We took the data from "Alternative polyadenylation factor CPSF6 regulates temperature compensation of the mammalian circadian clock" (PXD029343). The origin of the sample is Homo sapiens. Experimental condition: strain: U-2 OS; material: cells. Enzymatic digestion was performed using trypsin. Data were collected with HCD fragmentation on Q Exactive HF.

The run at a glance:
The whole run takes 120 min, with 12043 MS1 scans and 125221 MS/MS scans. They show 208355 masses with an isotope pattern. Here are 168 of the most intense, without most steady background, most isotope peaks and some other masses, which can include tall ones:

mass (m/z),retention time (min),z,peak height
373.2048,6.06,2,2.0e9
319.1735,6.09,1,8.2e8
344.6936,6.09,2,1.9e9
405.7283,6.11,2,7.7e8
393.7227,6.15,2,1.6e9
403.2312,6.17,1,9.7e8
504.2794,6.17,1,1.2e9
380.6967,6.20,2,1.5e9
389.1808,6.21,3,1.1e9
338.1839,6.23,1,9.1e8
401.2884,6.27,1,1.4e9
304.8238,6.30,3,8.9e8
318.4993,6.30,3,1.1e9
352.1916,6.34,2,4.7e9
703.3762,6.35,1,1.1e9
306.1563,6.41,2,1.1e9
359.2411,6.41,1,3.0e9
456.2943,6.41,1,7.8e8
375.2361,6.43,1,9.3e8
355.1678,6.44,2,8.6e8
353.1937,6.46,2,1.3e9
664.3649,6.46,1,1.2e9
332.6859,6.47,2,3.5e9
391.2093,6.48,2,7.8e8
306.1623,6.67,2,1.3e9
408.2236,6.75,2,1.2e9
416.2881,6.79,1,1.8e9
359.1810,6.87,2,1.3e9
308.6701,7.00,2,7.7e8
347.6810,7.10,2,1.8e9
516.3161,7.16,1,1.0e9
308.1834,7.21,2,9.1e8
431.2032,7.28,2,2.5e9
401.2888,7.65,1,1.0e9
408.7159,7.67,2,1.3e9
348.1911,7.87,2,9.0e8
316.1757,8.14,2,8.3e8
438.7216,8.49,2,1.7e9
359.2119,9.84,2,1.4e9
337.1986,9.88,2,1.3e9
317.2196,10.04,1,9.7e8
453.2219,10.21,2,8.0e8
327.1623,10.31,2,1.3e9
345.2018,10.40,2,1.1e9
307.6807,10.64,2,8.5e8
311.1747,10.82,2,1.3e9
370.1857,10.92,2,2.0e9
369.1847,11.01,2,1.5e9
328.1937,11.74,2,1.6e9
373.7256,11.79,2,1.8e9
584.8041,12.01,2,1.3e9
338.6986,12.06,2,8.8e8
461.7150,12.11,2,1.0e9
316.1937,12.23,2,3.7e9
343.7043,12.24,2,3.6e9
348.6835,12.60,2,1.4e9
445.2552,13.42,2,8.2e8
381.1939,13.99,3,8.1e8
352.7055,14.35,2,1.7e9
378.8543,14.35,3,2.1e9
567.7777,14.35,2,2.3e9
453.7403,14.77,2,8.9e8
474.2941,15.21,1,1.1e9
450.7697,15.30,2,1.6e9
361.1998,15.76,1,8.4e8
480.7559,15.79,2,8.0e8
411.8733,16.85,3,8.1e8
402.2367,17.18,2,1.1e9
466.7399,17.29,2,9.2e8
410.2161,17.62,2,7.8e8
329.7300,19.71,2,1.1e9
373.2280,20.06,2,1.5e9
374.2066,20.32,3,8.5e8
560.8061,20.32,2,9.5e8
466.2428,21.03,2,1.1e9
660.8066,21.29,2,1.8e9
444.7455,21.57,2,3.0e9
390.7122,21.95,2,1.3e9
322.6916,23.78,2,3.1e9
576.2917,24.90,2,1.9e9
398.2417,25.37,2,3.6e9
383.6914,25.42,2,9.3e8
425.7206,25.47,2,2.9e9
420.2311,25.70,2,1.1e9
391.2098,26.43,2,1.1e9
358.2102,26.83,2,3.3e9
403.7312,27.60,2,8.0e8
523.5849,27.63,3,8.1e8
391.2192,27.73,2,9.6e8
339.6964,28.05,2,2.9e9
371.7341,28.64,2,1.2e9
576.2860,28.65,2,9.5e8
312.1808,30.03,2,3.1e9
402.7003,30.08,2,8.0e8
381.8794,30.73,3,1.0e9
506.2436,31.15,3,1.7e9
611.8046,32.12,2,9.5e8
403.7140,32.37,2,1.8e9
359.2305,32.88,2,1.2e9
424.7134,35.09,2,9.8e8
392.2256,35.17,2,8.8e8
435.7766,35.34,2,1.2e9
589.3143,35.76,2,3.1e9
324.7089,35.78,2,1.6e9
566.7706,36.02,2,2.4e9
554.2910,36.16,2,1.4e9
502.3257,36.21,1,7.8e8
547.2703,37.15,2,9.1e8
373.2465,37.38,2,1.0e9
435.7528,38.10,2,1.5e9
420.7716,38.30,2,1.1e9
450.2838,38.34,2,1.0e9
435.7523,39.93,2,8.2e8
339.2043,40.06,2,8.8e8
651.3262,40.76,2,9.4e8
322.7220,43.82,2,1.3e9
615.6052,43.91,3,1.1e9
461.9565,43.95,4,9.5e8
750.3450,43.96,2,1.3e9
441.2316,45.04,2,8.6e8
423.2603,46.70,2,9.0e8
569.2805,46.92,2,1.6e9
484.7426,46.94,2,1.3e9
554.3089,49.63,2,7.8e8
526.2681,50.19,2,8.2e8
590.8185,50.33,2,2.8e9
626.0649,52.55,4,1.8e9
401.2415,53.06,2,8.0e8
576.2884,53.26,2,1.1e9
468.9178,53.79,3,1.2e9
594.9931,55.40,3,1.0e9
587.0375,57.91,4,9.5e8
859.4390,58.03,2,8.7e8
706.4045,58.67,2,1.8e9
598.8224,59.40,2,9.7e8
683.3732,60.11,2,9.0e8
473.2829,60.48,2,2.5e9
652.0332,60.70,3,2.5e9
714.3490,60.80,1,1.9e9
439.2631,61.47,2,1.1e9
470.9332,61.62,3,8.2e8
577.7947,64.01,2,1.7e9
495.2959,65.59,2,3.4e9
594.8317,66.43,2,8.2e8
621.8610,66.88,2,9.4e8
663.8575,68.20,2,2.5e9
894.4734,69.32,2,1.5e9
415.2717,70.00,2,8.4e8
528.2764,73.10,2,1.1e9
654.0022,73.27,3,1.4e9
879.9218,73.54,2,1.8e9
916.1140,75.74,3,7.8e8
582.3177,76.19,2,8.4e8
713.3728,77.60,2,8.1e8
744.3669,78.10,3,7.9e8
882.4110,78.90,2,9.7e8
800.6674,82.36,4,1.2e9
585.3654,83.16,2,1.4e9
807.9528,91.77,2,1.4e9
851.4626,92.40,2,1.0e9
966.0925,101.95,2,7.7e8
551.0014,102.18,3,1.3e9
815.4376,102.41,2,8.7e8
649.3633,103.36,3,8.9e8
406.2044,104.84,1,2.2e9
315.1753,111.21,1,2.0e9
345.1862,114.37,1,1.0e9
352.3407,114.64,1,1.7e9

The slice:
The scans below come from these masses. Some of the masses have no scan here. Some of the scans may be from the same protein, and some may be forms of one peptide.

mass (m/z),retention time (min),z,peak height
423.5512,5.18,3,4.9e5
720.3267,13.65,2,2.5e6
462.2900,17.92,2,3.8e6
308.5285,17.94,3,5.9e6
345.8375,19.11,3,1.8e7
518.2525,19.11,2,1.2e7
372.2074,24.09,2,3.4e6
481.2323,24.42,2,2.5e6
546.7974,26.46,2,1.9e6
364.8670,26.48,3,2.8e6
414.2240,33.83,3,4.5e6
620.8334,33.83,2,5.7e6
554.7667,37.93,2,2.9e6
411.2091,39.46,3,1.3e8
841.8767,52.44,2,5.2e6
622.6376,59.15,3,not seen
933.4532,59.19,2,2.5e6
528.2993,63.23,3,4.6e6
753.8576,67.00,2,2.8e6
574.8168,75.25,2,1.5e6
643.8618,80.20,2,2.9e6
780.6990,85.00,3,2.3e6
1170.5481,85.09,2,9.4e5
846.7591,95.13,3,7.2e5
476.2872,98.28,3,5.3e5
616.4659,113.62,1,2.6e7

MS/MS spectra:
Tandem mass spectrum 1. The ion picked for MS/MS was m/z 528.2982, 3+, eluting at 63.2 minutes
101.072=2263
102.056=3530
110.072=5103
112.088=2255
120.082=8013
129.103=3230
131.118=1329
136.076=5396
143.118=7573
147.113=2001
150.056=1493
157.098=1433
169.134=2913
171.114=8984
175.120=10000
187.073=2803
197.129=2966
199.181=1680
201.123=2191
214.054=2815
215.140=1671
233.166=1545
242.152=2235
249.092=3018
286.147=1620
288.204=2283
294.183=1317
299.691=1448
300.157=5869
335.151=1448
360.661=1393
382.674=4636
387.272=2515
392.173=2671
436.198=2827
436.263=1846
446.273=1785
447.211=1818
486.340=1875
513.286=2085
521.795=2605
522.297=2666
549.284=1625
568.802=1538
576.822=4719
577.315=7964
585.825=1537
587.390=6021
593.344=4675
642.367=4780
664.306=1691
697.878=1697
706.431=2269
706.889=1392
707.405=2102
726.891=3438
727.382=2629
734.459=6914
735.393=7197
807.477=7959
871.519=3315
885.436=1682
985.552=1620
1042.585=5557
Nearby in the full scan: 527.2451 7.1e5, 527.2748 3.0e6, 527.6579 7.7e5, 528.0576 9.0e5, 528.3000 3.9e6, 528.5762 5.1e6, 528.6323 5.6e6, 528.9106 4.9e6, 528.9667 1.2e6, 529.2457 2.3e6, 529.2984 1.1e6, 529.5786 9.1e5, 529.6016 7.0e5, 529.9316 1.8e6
Fragment ions: 101.072 -> immonium Q | 102.056 -> immonium E | 110.072 -> immonium H | 112.088 -> immonium R-NH3 | 120.082 -> immonium F | 143.118 -> a2 | 171.114 -> b2 | 175.120 -> y1 | 187.073 -> int(GE) | 201.123 -> int(TV) | 242.152 -> int(LQ) | 288.204 -> y2 | 300.157 -> b3 | 387.272 -> y3 | 436.263 -> y7^2+ | 486.340 -> y4 | 513.286 -> y9-NH3^2+ | 521.795 -> y9^2+ | 522.297 -> p-H2O^3+ | 576.822 -> y10-H2O^2+ | 577.315 -> y10-NH3^2+ | 585.825 -> y10^2+ | 587.390 -> y5 | 642.367 -> y11^2+ | 697.878 -> y12-H2O^2+ | 706.889 -> y12^2+ | 726.891 -> y13-NH3^2+ | 734.459 -> y6 | 735.393 -> y13^2+ | 871.519 -> y7 | 1042.585 -> y9
Possible peptides:
#1 LGELQGNHFTVVLR	0.99
Likely co-fragmented peptide: TM(+15.99)TLFSALR (2+), giving 249.092 -> b2 | 446.273 -> y4 | 593.344 -> y5 | 706.431 -> y6 | 807.477 -> y7

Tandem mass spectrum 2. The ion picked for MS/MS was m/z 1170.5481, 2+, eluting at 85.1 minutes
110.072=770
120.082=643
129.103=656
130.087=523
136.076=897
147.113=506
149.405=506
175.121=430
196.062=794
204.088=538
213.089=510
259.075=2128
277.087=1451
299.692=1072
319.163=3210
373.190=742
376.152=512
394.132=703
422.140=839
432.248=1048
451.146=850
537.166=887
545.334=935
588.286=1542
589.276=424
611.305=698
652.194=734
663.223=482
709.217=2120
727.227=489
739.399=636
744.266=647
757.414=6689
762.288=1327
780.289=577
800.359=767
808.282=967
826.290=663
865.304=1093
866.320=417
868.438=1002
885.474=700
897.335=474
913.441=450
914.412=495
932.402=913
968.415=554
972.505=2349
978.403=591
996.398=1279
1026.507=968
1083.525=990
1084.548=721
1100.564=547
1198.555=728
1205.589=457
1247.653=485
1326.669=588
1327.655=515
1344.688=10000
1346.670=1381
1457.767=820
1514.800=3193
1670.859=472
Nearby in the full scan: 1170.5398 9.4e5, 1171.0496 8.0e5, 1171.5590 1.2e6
Fragment ions: 120.082 -> immonium F | 129.103 -> y1-H2O | 130.087 -> y1-NH3 | 136.076 -> immonium Y | 147.113 -> y1 | 213.089 -> b2-CH4SO | 259.075 -> b2-H2O | 277.087 -> b2 | 319.163 -> y3 | 373.190 -> int(PFQ) | 376.152 -> b3-CH4SO | 422.140 -> b3-H2O | 432.248 -> y4 | 451.146 -> int(YDDG) | 537.166 -> b4-H2O | 545.334 -> y5 | 611.305 -> int(PDLIGD) | 652.194 -> b5-H2O | 709.217 -> b6-H2O | 727.227 -> b6 | 739.399 -> y7-H2O | 757.414 -> y7 | 808.282 -> b7-H2O | 826.290 -> b7 | 865.304 -> b8-H2O | 868.438 -> y8-NH3 | 885.474 -> y8 | 932.402 -> b9-CH4SO | 968.415 -> a9 | 972.505 -> y9 | 978.403 -> b9-H2O | 996.398 -> b9 | 1083.525 -> y10-NH3 | 1100.564 -> y10 | 1326.669 -> y12-H2O | 1327.655 -> y12-NH3 | 1344.688 -> y12 | 1457.767 -> y13 | 1514.800 -> y14
Possible peptides:
#1 EM(+15.99)YDDGVGLPFQSQPDLIGDK	0.99

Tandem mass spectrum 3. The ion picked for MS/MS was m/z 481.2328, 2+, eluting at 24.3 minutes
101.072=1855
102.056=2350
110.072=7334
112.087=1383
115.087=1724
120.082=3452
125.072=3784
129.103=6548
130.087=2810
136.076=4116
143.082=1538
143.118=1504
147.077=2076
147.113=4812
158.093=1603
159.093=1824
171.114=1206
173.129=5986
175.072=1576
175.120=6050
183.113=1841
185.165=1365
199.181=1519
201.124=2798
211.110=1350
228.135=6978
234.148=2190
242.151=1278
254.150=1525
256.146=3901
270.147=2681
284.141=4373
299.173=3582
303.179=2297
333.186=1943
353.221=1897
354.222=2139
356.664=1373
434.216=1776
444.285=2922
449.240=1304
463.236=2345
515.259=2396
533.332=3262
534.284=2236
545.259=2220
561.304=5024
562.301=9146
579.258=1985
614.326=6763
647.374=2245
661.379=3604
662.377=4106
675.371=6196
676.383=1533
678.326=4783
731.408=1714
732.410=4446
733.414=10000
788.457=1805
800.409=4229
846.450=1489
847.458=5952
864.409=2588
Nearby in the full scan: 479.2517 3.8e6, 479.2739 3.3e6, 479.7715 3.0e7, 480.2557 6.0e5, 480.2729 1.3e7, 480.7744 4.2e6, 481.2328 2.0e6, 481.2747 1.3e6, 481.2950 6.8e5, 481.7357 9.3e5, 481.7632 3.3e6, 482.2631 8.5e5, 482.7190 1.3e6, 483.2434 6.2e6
Fragment ions: 101.072 -> immonium Q | 102.056 -> immonium E | 112.087 -> immonium R-NH3 | 158.093 -> y1-NH3 | 159.093 -> immonium W | 175.120 -> y1 | 256.146 -> a2 | 284.141 -> b2 | 303.179 -> y2 | 515.259 -> y4-CH4SO | 579.258 -> y4 | 614.326 -> y5-CH4SO | 678.326 -> y5 | 800.409 -> y6-CH4SO | 864.409 -> y6
Possible peptides:
#1 PWVM(+15.99)EQR	0.85

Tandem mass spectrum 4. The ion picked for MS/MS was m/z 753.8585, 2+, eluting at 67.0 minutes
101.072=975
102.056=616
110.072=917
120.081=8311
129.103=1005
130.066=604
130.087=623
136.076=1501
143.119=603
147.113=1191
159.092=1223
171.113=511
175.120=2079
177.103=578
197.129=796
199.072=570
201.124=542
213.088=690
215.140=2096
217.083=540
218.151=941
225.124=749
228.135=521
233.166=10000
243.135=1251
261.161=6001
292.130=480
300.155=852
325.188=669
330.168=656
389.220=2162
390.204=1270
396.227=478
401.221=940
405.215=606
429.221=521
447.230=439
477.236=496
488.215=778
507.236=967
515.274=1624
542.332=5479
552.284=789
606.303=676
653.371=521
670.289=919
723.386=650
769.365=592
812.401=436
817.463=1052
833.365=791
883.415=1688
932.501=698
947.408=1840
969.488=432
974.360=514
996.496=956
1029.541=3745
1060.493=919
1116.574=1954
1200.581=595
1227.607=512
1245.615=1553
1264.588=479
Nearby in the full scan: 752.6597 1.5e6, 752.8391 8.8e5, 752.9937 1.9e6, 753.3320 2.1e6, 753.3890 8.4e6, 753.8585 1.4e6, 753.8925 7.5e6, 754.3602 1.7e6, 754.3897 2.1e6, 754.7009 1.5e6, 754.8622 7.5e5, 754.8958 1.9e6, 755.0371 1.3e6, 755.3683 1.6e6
Fragment ions: 101.072 -> immonium Q | 102.056 -> a1 | 120.081 -> immonium F | 136.076 -> immonium Y | 175.120 -> y1 | 215.140 -> a2 | 225.124 -> b2-H2O | 243.135 -> b2 | 300.155 -> b3 | 447.230 -> b4 | 507.236 -> y4 | 606.303 -> y5-CH4SO | 769.365 -> y6-CH4SO | 833.365 -> y6 | 883.415 -> y7-CH4SO | 947.408 -> y7 | 996.496 -> y8-CH4SO | 1060.493 -> y8 | 1200.581 -> y10-CH4SO | 1264.588 -> y10
Possible peptides:
#1 EIGFINYYGM(+15.99)QR	0.99

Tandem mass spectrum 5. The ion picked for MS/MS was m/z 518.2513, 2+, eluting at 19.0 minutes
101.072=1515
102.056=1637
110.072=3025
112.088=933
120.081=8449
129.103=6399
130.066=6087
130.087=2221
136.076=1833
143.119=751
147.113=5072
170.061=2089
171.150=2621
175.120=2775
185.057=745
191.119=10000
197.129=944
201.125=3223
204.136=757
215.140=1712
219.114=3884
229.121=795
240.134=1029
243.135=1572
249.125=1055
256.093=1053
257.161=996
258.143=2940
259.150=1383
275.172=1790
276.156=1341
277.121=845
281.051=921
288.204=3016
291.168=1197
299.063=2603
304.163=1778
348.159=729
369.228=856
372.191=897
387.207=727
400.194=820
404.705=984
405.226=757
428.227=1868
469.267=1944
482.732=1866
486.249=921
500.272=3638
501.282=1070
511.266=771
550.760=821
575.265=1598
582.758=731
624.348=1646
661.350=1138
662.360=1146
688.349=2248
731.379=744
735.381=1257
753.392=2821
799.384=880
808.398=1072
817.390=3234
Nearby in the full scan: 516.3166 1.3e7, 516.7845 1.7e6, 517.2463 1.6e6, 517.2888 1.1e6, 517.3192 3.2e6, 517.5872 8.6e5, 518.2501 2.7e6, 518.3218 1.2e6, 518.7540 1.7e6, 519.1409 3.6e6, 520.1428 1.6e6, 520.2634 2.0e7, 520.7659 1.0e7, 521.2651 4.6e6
Fragment ions: 102.056 -> immonium E | 110.072 -> immonium H | 120.081 -> immonium F | 129.103 -> y1-H2O | 130.087 -> y1-NH3 | 147.113 -> y1 | 191.119 -> a2 | 204.136 -> y2 | 219.114 -> b2 | 291.168 -> y3 | 348.159 -> b3 | 400.194 -> y7-H2O^2+ | 428.227 -> y4 | 482.732 -> y8^2+ | 511.266 -> y5-CH4SO | 575.265 -> y5 | 624.348 -> y6-CH4SO | 688.349 -> y6 | 753.392 -> y7-CH4SO | 799.384 -> y7-H2O | 817.390 -> y7
Possible peptides:
#1 AFELM(+15.99)HSGK	0.99

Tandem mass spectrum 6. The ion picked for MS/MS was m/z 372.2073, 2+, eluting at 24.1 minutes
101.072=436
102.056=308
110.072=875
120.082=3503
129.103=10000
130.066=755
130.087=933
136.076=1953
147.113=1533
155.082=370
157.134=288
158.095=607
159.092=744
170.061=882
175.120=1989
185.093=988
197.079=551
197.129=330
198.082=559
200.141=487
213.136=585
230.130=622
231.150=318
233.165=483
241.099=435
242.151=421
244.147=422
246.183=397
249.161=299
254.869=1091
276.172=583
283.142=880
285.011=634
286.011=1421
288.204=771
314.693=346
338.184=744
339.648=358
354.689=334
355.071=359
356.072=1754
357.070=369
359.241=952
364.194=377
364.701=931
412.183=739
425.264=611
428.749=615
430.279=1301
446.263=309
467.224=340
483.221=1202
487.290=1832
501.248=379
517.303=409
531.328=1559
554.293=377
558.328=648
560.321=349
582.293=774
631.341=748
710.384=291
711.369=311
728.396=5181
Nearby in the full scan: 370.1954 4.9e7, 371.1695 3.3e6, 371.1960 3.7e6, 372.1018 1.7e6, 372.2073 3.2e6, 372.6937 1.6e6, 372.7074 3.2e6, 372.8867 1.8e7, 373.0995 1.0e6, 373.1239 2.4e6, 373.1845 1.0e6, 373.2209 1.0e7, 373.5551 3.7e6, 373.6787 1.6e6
Fragment ions: 158.095 -> y1-NH3 | 175.120 -> y1 | 185.093 -> a2 | 288.204 -> y2 | 314.693 -> y6^2+ | 359.241 -> y3 | 430.279 -> y4 | 531.328 -> y5
Possible peptides:
#1 DPTAALR	0.90

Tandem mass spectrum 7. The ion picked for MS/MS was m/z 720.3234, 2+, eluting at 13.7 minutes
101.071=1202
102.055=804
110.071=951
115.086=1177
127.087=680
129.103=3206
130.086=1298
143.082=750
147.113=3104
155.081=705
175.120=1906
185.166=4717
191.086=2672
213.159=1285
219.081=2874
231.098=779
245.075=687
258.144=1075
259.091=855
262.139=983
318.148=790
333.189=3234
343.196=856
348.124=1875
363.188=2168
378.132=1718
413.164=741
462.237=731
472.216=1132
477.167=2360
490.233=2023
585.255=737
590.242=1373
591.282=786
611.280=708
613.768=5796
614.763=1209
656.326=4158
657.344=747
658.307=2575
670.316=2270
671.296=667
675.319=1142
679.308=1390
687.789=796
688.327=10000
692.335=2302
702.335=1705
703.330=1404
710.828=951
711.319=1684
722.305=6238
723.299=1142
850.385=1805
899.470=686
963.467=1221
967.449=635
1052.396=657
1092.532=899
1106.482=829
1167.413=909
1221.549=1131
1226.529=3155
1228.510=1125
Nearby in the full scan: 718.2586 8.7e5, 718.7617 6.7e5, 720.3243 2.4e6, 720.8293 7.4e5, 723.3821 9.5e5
Fragment ions: 102.055 -> immonium E | 129.103 -> y1-H2O | 130.086 -> y1-NH3 | 147.113 -> y1 | 155.081 -> b2-CH4SO | 191.086 -> a2 | 219.081 -> b2 | 262.139 -> y2 | 348.124 -> b3 | 363.188 -> y3 | 477.167 -> b4 | 590.242 -> b5 | 611.280 -> y10^2+ | 658.307 -> y6-CH4SO | 688.327 -> p-CH4SO^2+ | 711.319 -> p-H2O^2+ | 722.305 -> y6 | 850.385 -> y7 | 963.467 -> y8 | 1092.532 -> y9 | 1221.549 -> y10
Possible peptides:
#1 M(+15.99)AEELKPM(+15.99)DTDK	0.99

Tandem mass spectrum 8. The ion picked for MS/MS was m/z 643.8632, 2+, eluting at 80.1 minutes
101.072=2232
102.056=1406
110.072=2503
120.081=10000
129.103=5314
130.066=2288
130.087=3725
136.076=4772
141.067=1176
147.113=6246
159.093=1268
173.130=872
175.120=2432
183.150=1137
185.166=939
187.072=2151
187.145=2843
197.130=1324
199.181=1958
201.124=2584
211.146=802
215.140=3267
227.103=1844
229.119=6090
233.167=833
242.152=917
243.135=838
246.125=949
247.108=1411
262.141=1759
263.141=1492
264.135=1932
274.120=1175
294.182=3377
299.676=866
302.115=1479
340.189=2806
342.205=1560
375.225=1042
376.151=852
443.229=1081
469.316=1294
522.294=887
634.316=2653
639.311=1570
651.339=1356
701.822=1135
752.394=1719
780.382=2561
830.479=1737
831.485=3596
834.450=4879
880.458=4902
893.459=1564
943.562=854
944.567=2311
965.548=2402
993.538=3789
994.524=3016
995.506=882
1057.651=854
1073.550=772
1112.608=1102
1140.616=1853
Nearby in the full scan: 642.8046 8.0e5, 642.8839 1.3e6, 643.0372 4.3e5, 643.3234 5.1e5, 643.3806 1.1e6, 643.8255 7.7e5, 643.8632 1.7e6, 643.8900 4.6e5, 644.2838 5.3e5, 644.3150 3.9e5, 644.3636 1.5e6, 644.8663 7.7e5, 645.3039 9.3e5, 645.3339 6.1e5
Fragment ions: 101.072 -> immonium Q | 102.056 -> immonium E | 120.081 -> immonium F | 129.103 -> y1-H2O | 130.087 -> y1-NH3 | 147.113 -> y1 | 294.182 -> y2 | 639.311 -> b5 | 752.394 -> b6 | 880.458 -> b7 | 965.548 -> a8 | 993.538 -> b8 | 1112.608 -> a9 | 1140.616 -> b9
Possible peptides:
#1 (-17.03)-QRLEELQLFK	0.98

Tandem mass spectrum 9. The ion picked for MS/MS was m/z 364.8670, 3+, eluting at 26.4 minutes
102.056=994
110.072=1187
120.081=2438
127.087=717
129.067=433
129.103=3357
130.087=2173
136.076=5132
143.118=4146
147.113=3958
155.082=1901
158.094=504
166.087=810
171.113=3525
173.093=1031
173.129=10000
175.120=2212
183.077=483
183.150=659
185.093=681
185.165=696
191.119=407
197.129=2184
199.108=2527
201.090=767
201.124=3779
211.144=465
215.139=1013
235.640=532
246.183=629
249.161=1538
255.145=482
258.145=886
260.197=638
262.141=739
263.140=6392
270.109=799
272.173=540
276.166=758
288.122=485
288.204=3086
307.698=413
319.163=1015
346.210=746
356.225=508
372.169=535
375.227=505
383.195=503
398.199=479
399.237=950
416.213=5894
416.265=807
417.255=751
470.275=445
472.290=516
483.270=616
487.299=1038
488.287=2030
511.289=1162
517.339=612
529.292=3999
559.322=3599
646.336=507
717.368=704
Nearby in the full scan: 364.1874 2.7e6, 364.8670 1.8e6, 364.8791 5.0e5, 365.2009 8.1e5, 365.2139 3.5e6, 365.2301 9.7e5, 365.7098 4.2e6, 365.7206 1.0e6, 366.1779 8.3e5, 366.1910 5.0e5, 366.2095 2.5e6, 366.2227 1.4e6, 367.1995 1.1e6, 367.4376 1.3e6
Fragment ions: 110.072 -> immonium H | 129.103 -> y1-H2O | 130.087 -> y1-NH3 | 136.076 -> immonium Y | 147.113 -> y1 | 249.161 -> a2 | 258.145 -> y3-NH3 | 346.210 -> y4 | 483.270 -> y5 | 646.336 -> y6 | 717.368 -> y7
Possible peptides:
#1 YIVAYHAAGK	0.98

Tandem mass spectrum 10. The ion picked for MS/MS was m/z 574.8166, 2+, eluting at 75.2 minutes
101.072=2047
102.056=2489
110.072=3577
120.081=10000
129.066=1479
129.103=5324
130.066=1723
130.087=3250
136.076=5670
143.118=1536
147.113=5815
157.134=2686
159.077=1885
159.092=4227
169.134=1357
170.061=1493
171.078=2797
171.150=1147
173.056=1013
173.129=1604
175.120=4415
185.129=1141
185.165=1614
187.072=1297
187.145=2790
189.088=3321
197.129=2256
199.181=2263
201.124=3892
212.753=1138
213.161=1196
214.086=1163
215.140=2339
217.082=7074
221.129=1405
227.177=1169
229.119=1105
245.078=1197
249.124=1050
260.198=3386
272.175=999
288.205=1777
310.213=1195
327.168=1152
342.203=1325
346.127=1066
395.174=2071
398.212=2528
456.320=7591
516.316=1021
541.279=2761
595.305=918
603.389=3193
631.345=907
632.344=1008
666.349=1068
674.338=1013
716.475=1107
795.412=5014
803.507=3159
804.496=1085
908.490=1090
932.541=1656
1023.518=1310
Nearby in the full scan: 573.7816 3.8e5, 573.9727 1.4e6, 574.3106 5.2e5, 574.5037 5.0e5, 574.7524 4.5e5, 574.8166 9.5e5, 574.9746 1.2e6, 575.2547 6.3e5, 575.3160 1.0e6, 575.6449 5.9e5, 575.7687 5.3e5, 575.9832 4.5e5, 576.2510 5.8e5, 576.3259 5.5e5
Fragment ions: 102.056 -> immonium E | 120.081 -> immonium F | 129.103 -> y1-H2O | 130.087 -> y1-NH3 | 147.113 -> y1 | 189.088 -> a2 | 217.082 -> b2 | 260.198 -> y2 | 310.213 -> int(PVL) | 346.127 -> b3 | 456.320 -> y4 | 603.389 -> y5 | 716.475 -> y6 | 803.507 -> y7 | 932.541 -> y8
Possible peptides:
#1 TDESLFPVLK	0.99

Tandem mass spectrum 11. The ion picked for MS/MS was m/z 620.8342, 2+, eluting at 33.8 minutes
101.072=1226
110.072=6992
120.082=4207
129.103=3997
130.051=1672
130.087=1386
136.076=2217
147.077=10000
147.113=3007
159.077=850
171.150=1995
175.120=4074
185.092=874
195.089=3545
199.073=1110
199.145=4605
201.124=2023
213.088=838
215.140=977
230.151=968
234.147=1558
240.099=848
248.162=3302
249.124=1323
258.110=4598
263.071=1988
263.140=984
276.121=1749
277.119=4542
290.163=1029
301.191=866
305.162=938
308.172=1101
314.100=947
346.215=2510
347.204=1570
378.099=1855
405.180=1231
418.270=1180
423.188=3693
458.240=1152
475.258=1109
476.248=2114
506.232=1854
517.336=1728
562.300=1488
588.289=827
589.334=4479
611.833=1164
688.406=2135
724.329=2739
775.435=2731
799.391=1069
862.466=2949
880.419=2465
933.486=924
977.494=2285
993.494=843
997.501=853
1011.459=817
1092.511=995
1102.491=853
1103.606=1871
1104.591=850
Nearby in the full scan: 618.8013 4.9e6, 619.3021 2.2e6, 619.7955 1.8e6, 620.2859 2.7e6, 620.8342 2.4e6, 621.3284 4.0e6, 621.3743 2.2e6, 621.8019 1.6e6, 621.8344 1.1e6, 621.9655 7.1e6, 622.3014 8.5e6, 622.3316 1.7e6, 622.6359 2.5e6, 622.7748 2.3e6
Fragment ions: 110.072 -> immonium H | 129.103 -> y1-H2O | 130.087 -> y1-NH3 | 147.113 -> y1 | 195.089 -> b2 | 230.151 -> y2-H2O | 248.162 -> y2 | 290.163 -> b3-H2O | 308.172 -> b3 | 418.270 -> y4 | 458.240 -> y9-H2O^2+ | 517.336 -> y5 | 611.833 -> p-H2O^2+ | 724.329 -> b7 | 880.419 -> b9 | 933.486 -> y9 | 993.494 -> b10 | 1103.606 -> y11
Possible peptides:
#1 HGLTEADVGITK	0.99

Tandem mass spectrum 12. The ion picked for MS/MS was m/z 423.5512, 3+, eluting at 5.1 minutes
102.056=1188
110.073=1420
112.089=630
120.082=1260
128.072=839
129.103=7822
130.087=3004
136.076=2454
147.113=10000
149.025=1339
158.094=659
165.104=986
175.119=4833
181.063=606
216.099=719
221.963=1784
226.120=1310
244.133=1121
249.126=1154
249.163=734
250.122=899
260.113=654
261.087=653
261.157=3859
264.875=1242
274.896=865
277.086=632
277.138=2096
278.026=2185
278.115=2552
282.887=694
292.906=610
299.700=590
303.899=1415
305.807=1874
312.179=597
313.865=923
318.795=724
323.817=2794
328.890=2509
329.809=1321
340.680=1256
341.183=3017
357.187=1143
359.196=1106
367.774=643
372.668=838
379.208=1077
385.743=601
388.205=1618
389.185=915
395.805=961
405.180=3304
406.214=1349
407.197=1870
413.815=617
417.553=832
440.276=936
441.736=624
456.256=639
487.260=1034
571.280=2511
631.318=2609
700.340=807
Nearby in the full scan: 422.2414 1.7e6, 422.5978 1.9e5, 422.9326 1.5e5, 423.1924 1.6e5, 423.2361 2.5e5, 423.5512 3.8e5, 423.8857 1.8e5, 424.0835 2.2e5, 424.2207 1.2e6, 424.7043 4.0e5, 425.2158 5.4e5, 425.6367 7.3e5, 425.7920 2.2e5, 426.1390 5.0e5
Fragment ions: 102.056 -> immonium E | 110.073 -> immonium H | 112.089 -> immonium R-NH3 | 129.103 -> y1-H2O | 130.087 -> y1-NH3 | 147.113 -> y1 | 277.138 -> b5-H2O^2+ | 340.680 -> y5-H2O^2+ | 357.187 -> b3 | 407.197 -> y6^2+ | 417.553 -> p-H2O^3+ | 440.276 -> y3 | 456.256 -> b4 | 571.280 -> b5 | 700.340 -> b6
Possible peptides:
#1 RAEVDEEHRK	0.95

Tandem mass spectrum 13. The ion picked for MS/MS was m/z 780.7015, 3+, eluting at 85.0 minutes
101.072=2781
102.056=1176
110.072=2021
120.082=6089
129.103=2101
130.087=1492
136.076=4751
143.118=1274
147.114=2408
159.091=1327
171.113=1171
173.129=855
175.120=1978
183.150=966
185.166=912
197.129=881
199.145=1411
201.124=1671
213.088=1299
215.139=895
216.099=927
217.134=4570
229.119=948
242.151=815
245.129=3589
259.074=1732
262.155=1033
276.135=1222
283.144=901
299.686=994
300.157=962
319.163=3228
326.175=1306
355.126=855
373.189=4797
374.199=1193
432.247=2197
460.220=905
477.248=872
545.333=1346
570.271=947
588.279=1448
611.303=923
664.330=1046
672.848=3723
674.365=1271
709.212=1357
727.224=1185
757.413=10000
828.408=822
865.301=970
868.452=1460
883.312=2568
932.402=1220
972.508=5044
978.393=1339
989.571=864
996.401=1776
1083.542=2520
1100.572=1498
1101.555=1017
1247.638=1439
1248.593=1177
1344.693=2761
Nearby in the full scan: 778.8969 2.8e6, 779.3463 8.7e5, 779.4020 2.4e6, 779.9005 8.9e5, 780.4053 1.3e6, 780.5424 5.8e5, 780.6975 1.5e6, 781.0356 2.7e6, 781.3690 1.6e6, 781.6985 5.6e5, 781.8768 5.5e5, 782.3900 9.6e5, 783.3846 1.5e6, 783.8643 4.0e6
The same neutral mass as scan 2, in a different charge state and at about the same time. Shared peaks include scan 2's y1, y3, y4, y5, y7, y9, y10 and y12.
Fragment ions: 101.072 -> immonium Q | 102.056 -> a1 | 120.082 -> immonium F | 129.103 -> y1-H2O | 130.087 -> y1-NH3 | 136.076 -> immonium Y | 143.118 -> int(GL-CO) | 147.114 -> y1 | 171.113 -> int(GL) | 201.124 -> int(DL-CO) | 213.088 -> b2-CH4SO | 216.099 -> int(QS) | 217.134 -> int(PF-CO) | 229.119 -> int(DL) | 245.129 -> int(PF) | 259.074 -> b2-H2O | 276.135 -> int(FQ) | 319.163 -> y3 | 326.175 -> int(PDL) | 373.189 -> int(PFQ) | 432.247 -> y4 | 460.220 -> int(PFQS) | 545.333 -> y5 | 588.279 -> int(PFQSQ) | 611.303 -> int(PDLIGD) | 664.330 -> y12-NH3^2+ | 672.848 -> y12^2+ | 709.212 -> b6-H2O | 727.224 -> b6 | 757.413 -> y7 | 865.301 -> b8-H2O | 868.452 -> y8-NH3 | 883.312 -> b8 | 932.402 -> b9-CH4SO | 972.508 -> y9 | 978.393 -> b9-H2O | 996.401 -> b9 | 1083.542 -> y10-NH3 | 1100.572 -> y10 | 1247.638 -> y11 | 1344.693 -> y12
Possible peptides:
#1 EM(+15.99)YDDGVGLPFQSQPDLIGDK	0.99

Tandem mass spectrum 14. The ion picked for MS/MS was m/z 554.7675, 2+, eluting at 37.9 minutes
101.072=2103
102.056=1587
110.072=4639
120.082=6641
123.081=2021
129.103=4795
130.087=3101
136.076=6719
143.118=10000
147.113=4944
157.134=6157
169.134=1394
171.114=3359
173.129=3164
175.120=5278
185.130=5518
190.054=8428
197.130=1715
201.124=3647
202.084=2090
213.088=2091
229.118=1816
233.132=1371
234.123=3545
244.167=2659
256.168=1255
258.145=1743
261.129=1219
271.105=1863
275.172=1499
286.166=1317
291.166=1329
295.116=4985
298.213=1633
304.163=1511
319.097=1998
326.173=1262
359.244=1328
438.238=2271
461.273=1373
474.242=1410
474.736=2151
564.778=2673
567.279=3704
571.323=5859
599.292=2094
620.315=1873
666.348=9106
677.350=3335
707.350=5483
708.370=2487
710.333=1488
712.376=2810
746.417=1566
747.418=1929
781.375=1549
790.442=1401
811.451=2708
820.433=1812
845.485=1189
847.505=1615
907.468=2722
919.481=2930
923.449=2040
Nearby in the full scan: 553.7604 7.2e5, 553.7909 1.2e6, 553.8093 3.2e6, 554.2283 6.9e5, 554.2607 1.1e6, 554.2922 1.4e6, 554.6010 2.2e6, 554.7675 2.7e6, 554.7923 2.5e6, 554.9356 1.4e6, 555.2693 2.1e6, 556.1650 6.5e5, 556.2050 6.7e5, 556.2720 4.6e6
Fragment ions: 101.072 -> immonium Q | 102.056 -> immonium E | 129.103 -> y1-H2O | 130.087 -> y1-NH3 | 147.113 -> y1 | 190.054 -> b1 | 258.145 -> y2-NH3 | 275.172 -> y2 | 319.097 -> b2 | 461.273 -> y4 | 677.350 -> y6 | 919.481 -> y8
Possible peptides:
#1 (+42.01)-M(+15.99)ELSESVQK	0.99
Likely co-fragmented peptide: ALIVLAHSER (2+), giving 175.120 -> y1 | 185.130 -> b2 | 298.213 -> b3 | 304.163 -> y2 | 599.292 -> y5 | 712.376 -> y6 | 811.451 -> y7

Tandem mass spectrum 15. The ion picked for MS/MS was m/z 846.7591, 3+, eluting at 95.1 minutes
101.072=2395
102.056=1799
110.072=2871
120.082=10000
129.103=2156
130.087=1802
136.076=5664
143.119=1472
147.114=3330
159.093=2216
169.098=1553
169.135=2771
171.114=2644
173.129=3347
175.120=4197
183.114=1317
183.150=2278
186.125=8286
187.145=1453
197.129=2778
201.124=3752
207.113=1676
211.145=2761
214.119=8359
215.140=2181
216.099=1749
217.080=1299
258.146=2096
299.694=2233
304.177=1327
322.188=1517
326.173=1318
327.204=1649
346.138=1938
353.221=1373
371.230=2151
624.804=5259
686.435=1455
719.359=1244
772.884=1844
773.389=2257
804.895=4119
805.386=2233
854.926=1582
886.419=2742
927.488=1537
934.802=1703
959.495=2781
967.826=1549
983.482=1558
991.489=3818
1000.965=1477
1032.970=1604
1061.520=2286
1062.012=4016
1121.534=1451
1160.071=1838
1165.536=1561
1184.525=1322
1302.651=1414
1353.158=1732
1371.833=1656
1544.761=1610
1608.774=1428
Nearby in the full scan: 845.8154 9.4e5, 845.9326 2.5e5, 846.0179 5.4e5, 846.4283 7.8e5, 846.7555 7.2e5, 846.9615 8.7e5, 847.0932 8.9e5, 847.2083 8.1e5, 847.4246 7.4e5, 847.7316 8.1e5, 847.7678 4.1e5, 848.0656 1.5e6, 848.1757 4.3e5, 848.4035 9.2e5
Fragment ions: 102.056 -> immonium E | 110.072 -> immonium H | 120.082 -> immonium F | 136.076 -> immonium Y | 175.120 -> y1 | 186.125 -> a2 | 214.119 -> b2 | 304.177 -> y2-H2O | 322.188 -> y2 | 326.173 -> int(PEV) | 327.204 -> b3 | 804.895 -> y13^2+ | 886.419 -> y14^2+ | 959.495 -> y16-CH4SO^2+ | 983.482 -> y8-CH4SO | 991.489 -> y16^2+ | 1608.774 -> y13
Possible peptides:
#1 NVITEPIYPEVVHM(+15.99)FAVNM(+15.99)FR	0.90

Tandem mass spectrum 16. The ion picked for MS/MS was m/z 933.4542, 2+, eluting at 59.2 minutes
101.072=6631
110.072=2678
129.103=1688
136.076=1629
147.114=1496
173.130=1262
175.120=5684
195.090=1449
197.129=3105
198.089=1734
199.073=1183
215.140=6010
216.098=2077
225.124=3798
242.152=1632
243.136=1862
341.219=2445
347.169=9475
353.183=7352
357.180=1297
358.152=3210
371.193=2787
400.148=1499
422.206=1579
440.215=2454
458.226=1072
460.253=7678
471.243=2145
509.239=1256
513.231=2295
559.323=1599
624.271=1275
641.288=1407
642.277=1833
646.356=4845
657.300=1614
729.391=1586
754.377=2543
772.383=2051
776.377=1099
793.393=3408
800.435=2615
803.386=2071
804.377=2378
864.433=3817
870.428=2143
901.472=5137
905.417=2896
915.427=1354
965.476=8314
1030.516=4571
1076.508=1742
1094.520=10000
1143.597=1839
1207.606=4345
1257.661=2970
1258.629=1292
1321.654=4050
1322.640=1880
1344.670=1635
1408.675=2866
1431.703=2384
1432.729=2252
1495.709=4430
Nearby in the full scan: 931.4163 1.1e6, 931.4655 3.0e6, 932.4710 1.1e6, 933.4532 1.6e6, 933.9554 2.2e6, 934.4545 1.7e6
Fragment ions: 101.072 -> immonium Q | 175.120 -> y1 | 198.089 -> int(QS-H2O) | 215.140 -> a2 | 216.098 -> int(QS) | 225.124 -> b2-H2O | 242.152 -> int(IQ) | 243.136 -> b2 | 347.169 -> y3 | 353.183 -> b3-H2O | 357.180 -> int(NLE) | 371.193 -> b3 | 440.215 -> b4-H2O | 458.226 -> b4 | 460.253 -> y4 | 559.323 -> y5 | 641.288 -> b6-H2O | 642.277 -> b6-NH3 | 646.356 -> y6 | 729.391 -> y7-CH4SO | 754.377 -> b7-H2O | 772.383 -> b7 | 793.393 -> y7 | 800.435 -> y8-CH4SO | 803.386 -> y15-H2O^2+ | 864.433 -> y8 | 901.472 -> y9-CH4SO | 965.476 -> y9 | 1030.516 -> y10-CH4SO | 1076.508 -> y10-H2O | 1094.520 -> y10 | 1207.606 -> y11 | 1321.654 -> y12 | 1408.675 -> y13 | 1495.709 -> y14
Possible peptides:
#1 EIQSSNLETAM(+15.99)SVIGDR	0.99

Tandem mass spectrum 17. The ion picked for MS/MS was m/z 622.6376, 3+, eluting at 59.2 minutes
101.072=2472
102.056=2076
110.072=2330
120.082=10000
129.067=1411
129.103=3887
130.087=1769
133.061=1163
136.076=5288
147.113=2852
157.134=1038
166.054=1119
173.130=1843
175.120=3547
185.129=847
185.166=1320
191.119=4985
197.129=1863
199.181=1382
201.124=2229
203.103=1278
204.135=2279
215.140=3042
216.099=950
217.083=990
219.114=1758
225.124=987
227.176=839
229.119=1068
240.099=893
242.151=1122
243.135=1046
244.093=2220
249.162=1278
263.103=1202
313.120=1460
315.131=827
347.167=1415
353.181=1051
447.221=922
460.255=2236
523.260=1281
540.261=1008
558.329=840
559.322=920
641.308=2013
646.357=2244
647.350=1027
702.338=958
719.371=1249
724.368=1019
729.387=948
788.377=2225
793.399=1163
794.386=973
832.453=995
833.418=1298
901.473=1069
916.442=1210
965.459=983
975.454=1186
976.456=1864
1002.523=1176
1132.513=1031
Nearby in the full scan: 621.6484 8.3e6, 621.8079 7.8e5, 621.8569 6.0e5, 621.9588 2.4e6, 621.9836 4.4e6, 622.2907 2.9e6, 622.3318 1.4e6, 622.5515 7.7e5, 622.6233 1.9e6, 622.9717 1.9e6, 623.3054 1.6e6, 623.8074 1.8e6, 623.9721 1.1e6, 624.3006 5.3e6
Same neutral mass as scan 16, at another charge and at about the same time. Shared peaks include scan 16's b2, y1, y3, y4, y5, y6 and y7.
Fragment ions: 101.072 -> immonium Q | 102.056 -> a1 | 175.120 -> y1 | 215.140 -> a2 | 225.124 -> b2-H2O | 243.135 -> b2 | 347.167 -> y3 | 353.181 -> b3-H2O | 460.255 -> y4 | 559.322 -> y5 | 646.357 -> y6 | 793.399 -> y7 | 901.473 -> y9-CH4SO
Possible peptides:
#1 EIQSSNLETAM(+15.99)SVIGDR	0.99

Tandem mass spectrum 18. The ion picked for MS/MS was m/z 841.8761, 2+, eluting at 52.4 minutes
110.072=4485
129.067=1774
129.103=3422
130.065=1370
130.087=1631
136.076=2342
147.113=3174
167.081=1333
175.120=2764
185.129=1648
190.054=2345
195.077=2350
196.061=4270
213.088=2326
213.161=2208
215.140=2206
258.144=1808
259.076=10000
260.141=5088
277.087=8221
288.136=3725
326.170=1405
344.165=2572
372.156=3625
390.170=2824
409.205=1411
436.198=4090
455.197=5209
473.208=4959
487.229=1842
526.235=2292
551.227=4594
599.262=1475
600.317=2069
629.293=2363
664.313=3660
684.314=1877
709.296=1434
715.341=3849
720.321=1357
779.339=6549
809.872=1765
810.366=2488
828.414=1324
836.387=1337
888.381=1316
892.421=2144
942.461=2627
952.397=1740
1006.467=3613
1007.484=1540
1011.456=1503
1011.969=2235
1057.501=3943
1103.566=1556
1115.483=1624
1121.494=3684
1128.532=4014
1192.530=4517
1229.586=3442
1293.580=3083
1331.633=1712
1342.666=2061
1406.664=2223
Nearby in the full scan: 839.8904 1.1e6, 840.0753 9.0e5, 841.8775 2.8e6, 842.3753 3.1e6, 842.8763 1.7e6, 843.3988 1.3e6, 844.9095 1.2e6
Fragment ions: 175.120 -> y1 | 213.088 -> b2-CH4SO | 259.076 -> b2-H2O | 277.087 -> b2 | 326.170 -> b3-CH4SO | 372.156 -> b3-H2O | 390.170 -> b3 | 436.198 -> y3 | 473.208 -> b4-H2O | 487.229 -> y4-CH4SO | 551.227 -> y4 | 600.317 -> y5-CH4SO | 664.313 -> y5 | 715.341 -> y6-CH4SO | 779.339 -> y6 | 809.872 -> p-CH4SO^2+ | 892.421 -> y7 | 1006.467 -> y8 | 1057.501 -> y9-CH4SO | 1121.494 -> y9 | 1128.532 -> y10-CH4SO | 1192.530 -> y10 | 1229.586 -> y11-CH4SO | 1293.580 -> y11 | 1342.666 -> y12-CH4SO | 1406.664 -> y12
Possible peptides:
#1 EM(+15.99)LTADNLDIDNM(+15.99)R	0.99

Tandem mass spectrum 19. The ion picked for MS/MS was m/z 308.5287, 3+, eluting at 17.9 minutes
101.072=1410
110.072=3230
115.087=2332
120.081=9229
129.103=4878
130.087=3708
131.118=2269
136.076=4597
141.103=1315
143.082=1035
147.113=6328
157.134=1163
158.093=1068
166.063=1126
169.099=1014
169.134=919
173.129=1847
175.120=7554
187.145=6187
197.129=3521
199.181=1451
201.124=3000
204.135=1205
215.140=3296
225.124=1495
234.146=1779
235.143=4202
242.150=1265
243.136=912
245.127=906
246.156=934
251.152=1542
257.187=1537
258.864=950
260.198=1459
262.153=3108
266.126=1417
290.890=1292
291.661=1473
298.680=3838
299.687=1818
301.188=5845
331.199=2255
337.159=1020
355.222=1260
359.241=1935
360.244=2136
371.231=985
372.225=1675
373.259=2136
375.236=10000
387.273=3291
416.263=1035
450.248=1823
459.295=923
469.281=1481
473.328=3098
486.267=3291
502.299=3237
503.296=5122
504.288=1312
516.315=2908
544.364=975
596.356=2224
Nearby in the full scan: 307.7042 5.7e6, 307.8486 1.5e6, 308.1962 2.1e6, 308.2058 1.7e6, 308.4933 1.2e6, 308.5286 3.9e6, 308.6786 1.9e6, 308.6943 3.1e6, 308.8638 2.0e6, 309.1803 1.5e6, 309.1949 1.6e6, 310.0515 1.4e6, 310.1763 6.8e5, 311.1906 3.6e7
Fragment ions: 101.072 -> immonium Q | 110.072 -> immonium H | 129.103 -> y1-H2O | 130.087 -> y1-NH3 | 147.113 -> y1 | 187.145 -> a2 | 197.129 -> b2-H2O | 215.140 -> b2 | 260.198 -> y2 | 298.680 -> y5^2+ | 355.222 -> y6^2+ | 450.248 -> int(IHQA) | 459.295 -> y4 | 596.356 -> y5
Possible peptides:
#1 TIIHQAIK	0.98

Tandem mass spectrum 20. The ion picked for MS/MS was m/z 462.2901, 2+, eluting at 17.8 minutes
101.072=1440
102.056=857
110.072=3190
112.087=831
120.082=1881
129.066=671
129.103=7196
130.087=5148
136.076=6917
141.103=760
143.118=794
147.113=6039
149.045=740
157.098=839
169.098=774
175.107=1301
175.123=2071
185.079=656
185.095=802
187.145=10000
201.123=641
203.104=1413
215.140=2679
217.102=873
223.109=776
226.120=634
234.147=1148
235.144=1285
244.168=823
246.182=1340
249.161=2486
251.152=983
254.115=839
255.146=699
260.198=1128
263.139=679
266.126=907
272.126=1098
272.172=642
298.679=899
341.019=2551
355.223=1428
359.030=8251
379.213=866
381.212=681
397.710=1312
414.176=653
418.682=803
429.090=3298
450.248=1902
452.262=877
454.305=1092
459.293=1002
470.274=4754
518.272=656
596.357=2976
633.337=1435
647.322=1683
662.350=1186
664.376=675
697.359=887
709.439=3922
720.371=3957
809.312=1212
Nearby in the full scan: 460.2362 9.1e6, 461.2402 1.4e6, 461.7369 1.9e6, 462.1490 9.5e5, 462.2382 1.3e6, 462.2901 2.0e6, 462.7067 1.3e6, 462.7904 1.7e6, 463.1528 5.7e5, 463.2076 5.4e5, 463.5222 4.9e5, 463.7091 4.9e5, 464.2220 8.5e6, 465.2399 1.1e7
The same neutral mass as scan 19, at another charge and at about the same time. The peaks in common include scan 19's b2, y1, y2, y4, y5, y5^2+ and y6^2+.
Fragment ions: 101.072 -> immonium Q | 110.072 -> immonium H | 129.103 -> y1-H2O | 130.087 -> y1-NH3 | 147.113 -> y1 | 187.145 -> a2 | 215.140 -> b2 | 260.198 -> y2 | 298.679 -> y5^2+ | 355.223 -> y6^2+ | 379.213 -> int(IHQ) | 450.248 -> int(IHQA) | 459.293 -> y4 | 596.357 -> y5 | 664.376 -> b6 | 709.439 -> y6
Possible peptides:
#1 TIIHQAIK	0.99

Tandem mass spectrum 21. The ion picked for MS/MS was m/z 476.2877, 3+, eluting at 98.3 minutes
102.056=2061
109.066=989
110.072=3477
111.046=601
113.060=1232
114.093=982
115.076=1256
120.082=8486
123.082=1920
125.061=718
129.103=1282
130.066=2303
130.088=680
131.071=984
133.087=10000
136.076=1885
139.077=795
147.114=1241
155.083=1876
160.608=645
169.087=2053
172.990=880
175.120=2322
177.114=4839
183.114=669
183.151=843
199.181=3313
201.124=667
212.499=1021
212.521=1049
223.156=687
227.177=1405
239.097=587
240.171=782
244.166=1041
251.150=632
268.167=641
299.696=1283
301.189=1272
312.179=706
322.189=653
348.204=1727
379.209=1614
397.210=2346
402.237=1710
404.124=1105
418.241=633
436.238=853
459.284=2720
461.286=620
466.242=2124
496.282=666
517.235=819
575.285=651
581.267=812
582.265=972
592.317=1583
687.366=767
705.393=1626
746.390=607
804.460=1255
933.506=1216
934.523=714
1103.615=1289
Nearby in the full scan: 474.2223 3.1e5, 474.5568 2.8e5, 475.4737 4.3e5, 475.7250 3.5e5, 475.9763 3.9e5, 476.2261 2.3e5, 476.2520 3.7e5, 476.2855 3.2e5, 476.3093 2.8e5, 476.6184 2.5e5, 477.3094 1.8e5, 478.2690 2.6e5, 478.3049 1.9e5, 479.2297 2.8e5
Fragment ions: 102.056 -> immonium E | 129.103 -> y1-H2O | 130.088 -> y1-NH3 | 147.114 -> y1 | 199.181 -> a2 | 227.177 -> b2 | 244.166 -> y2 | 301.189 -> y3 | 402.237 -> y4 | 575.285 -> y5-NH3 | 592.317 -> y5 | 705.393 -> y6 | 804.460 -> y7 | 933.506 -> y8 | 1103.615 -> y10
Possible peptides:
#1 LLPGIEVLW(+3.99)TGPK	0.90

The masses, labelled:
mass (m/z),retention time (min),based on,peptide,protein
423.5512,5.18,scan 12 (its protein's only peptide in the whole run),RAEVDEEHRK,BLOC1S5 (rests on one peptide)
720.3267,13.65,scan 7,M(+15.99)AEELKPM(+15.99)DTDK,OGA
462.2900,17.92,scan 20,TIIHQAIK,PUS7
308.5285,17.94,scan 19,TIIHQAIK,PUS7
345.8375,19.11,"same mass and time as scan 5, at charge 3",AFELM(+15.99)HSGK,ADH5
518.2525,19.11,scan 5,AFELM(+15.99)HSGK,ADH5
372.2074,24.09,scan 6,DPTAALR,PUS7
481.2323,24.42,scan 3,PWVM(+15.99)EQR,OGA
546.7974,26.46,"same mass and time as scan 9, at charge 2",YIVAYHAAGK,PUS7
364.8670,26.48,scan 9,YIVAYHAAGK,PUS7
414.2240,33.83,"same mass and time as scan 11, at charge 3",HGLTEADVGITK,PUS7
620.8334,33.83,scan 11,HGLTEADVGITK,PUS7
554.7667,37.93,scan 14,(+42.01)-M(+15.99)ELSESVQK,COMMD3
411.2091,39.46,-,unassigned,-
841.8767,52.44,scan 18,EM(+15.99)LTADNLDIDNM(+15.99)R,PUS7
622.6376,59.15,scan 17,EIQSSNLETAM(+15.99)SVIGDR,HYPK
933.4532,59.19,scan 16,EIQSSNLETAM(+15.99)SVIGDR,HYPK
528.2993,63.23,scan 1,LGELQGNHFTVVLR,PUS7
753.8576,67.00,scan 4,EIGFINYYGM(+15.99)QR,PUS7
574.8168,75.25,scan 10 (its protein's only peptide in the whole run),TDESLFPVLK,ERCC5 (rests on one peptide)
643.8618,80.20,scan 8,(-17.03)-QRLEELQLFK,PUS7
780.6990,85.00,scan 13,EM(+15.99)YDDGVGLPFQSQPDLIGDK,OGA
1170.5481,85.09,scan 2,EM(+15.99)YDDGVGLPFQSQPDLIGDK,OGA
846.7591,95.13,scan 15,NVITEPIYPEVVHM(+15.99)FAVNM(+15.99)FR,PPP2R5C
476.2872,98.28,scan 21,LLPGIEVLW(+3.99)TGPK,OGA
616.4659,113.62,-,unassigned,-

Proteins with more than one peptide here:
- Scans 1, 4, 6, 8, 9, 11, 18, 19 and 20: 8 peptides of Pseudouridylate synthase 7 homolog (PUS7, Q96PZ0). These scans cover residues 107-118, 177-186, 205-212, 230-239, 337-350, 368-379, 430-436 and 549-562 of its 661 residues.
- Scans 2, 3, 7, 13 and 21: 4 peptides of Protein O-GlcNAcase (OGA, O60502). These scans cover residues 72-78, 241-253, 492-503 and 734-754 of its 916 residues.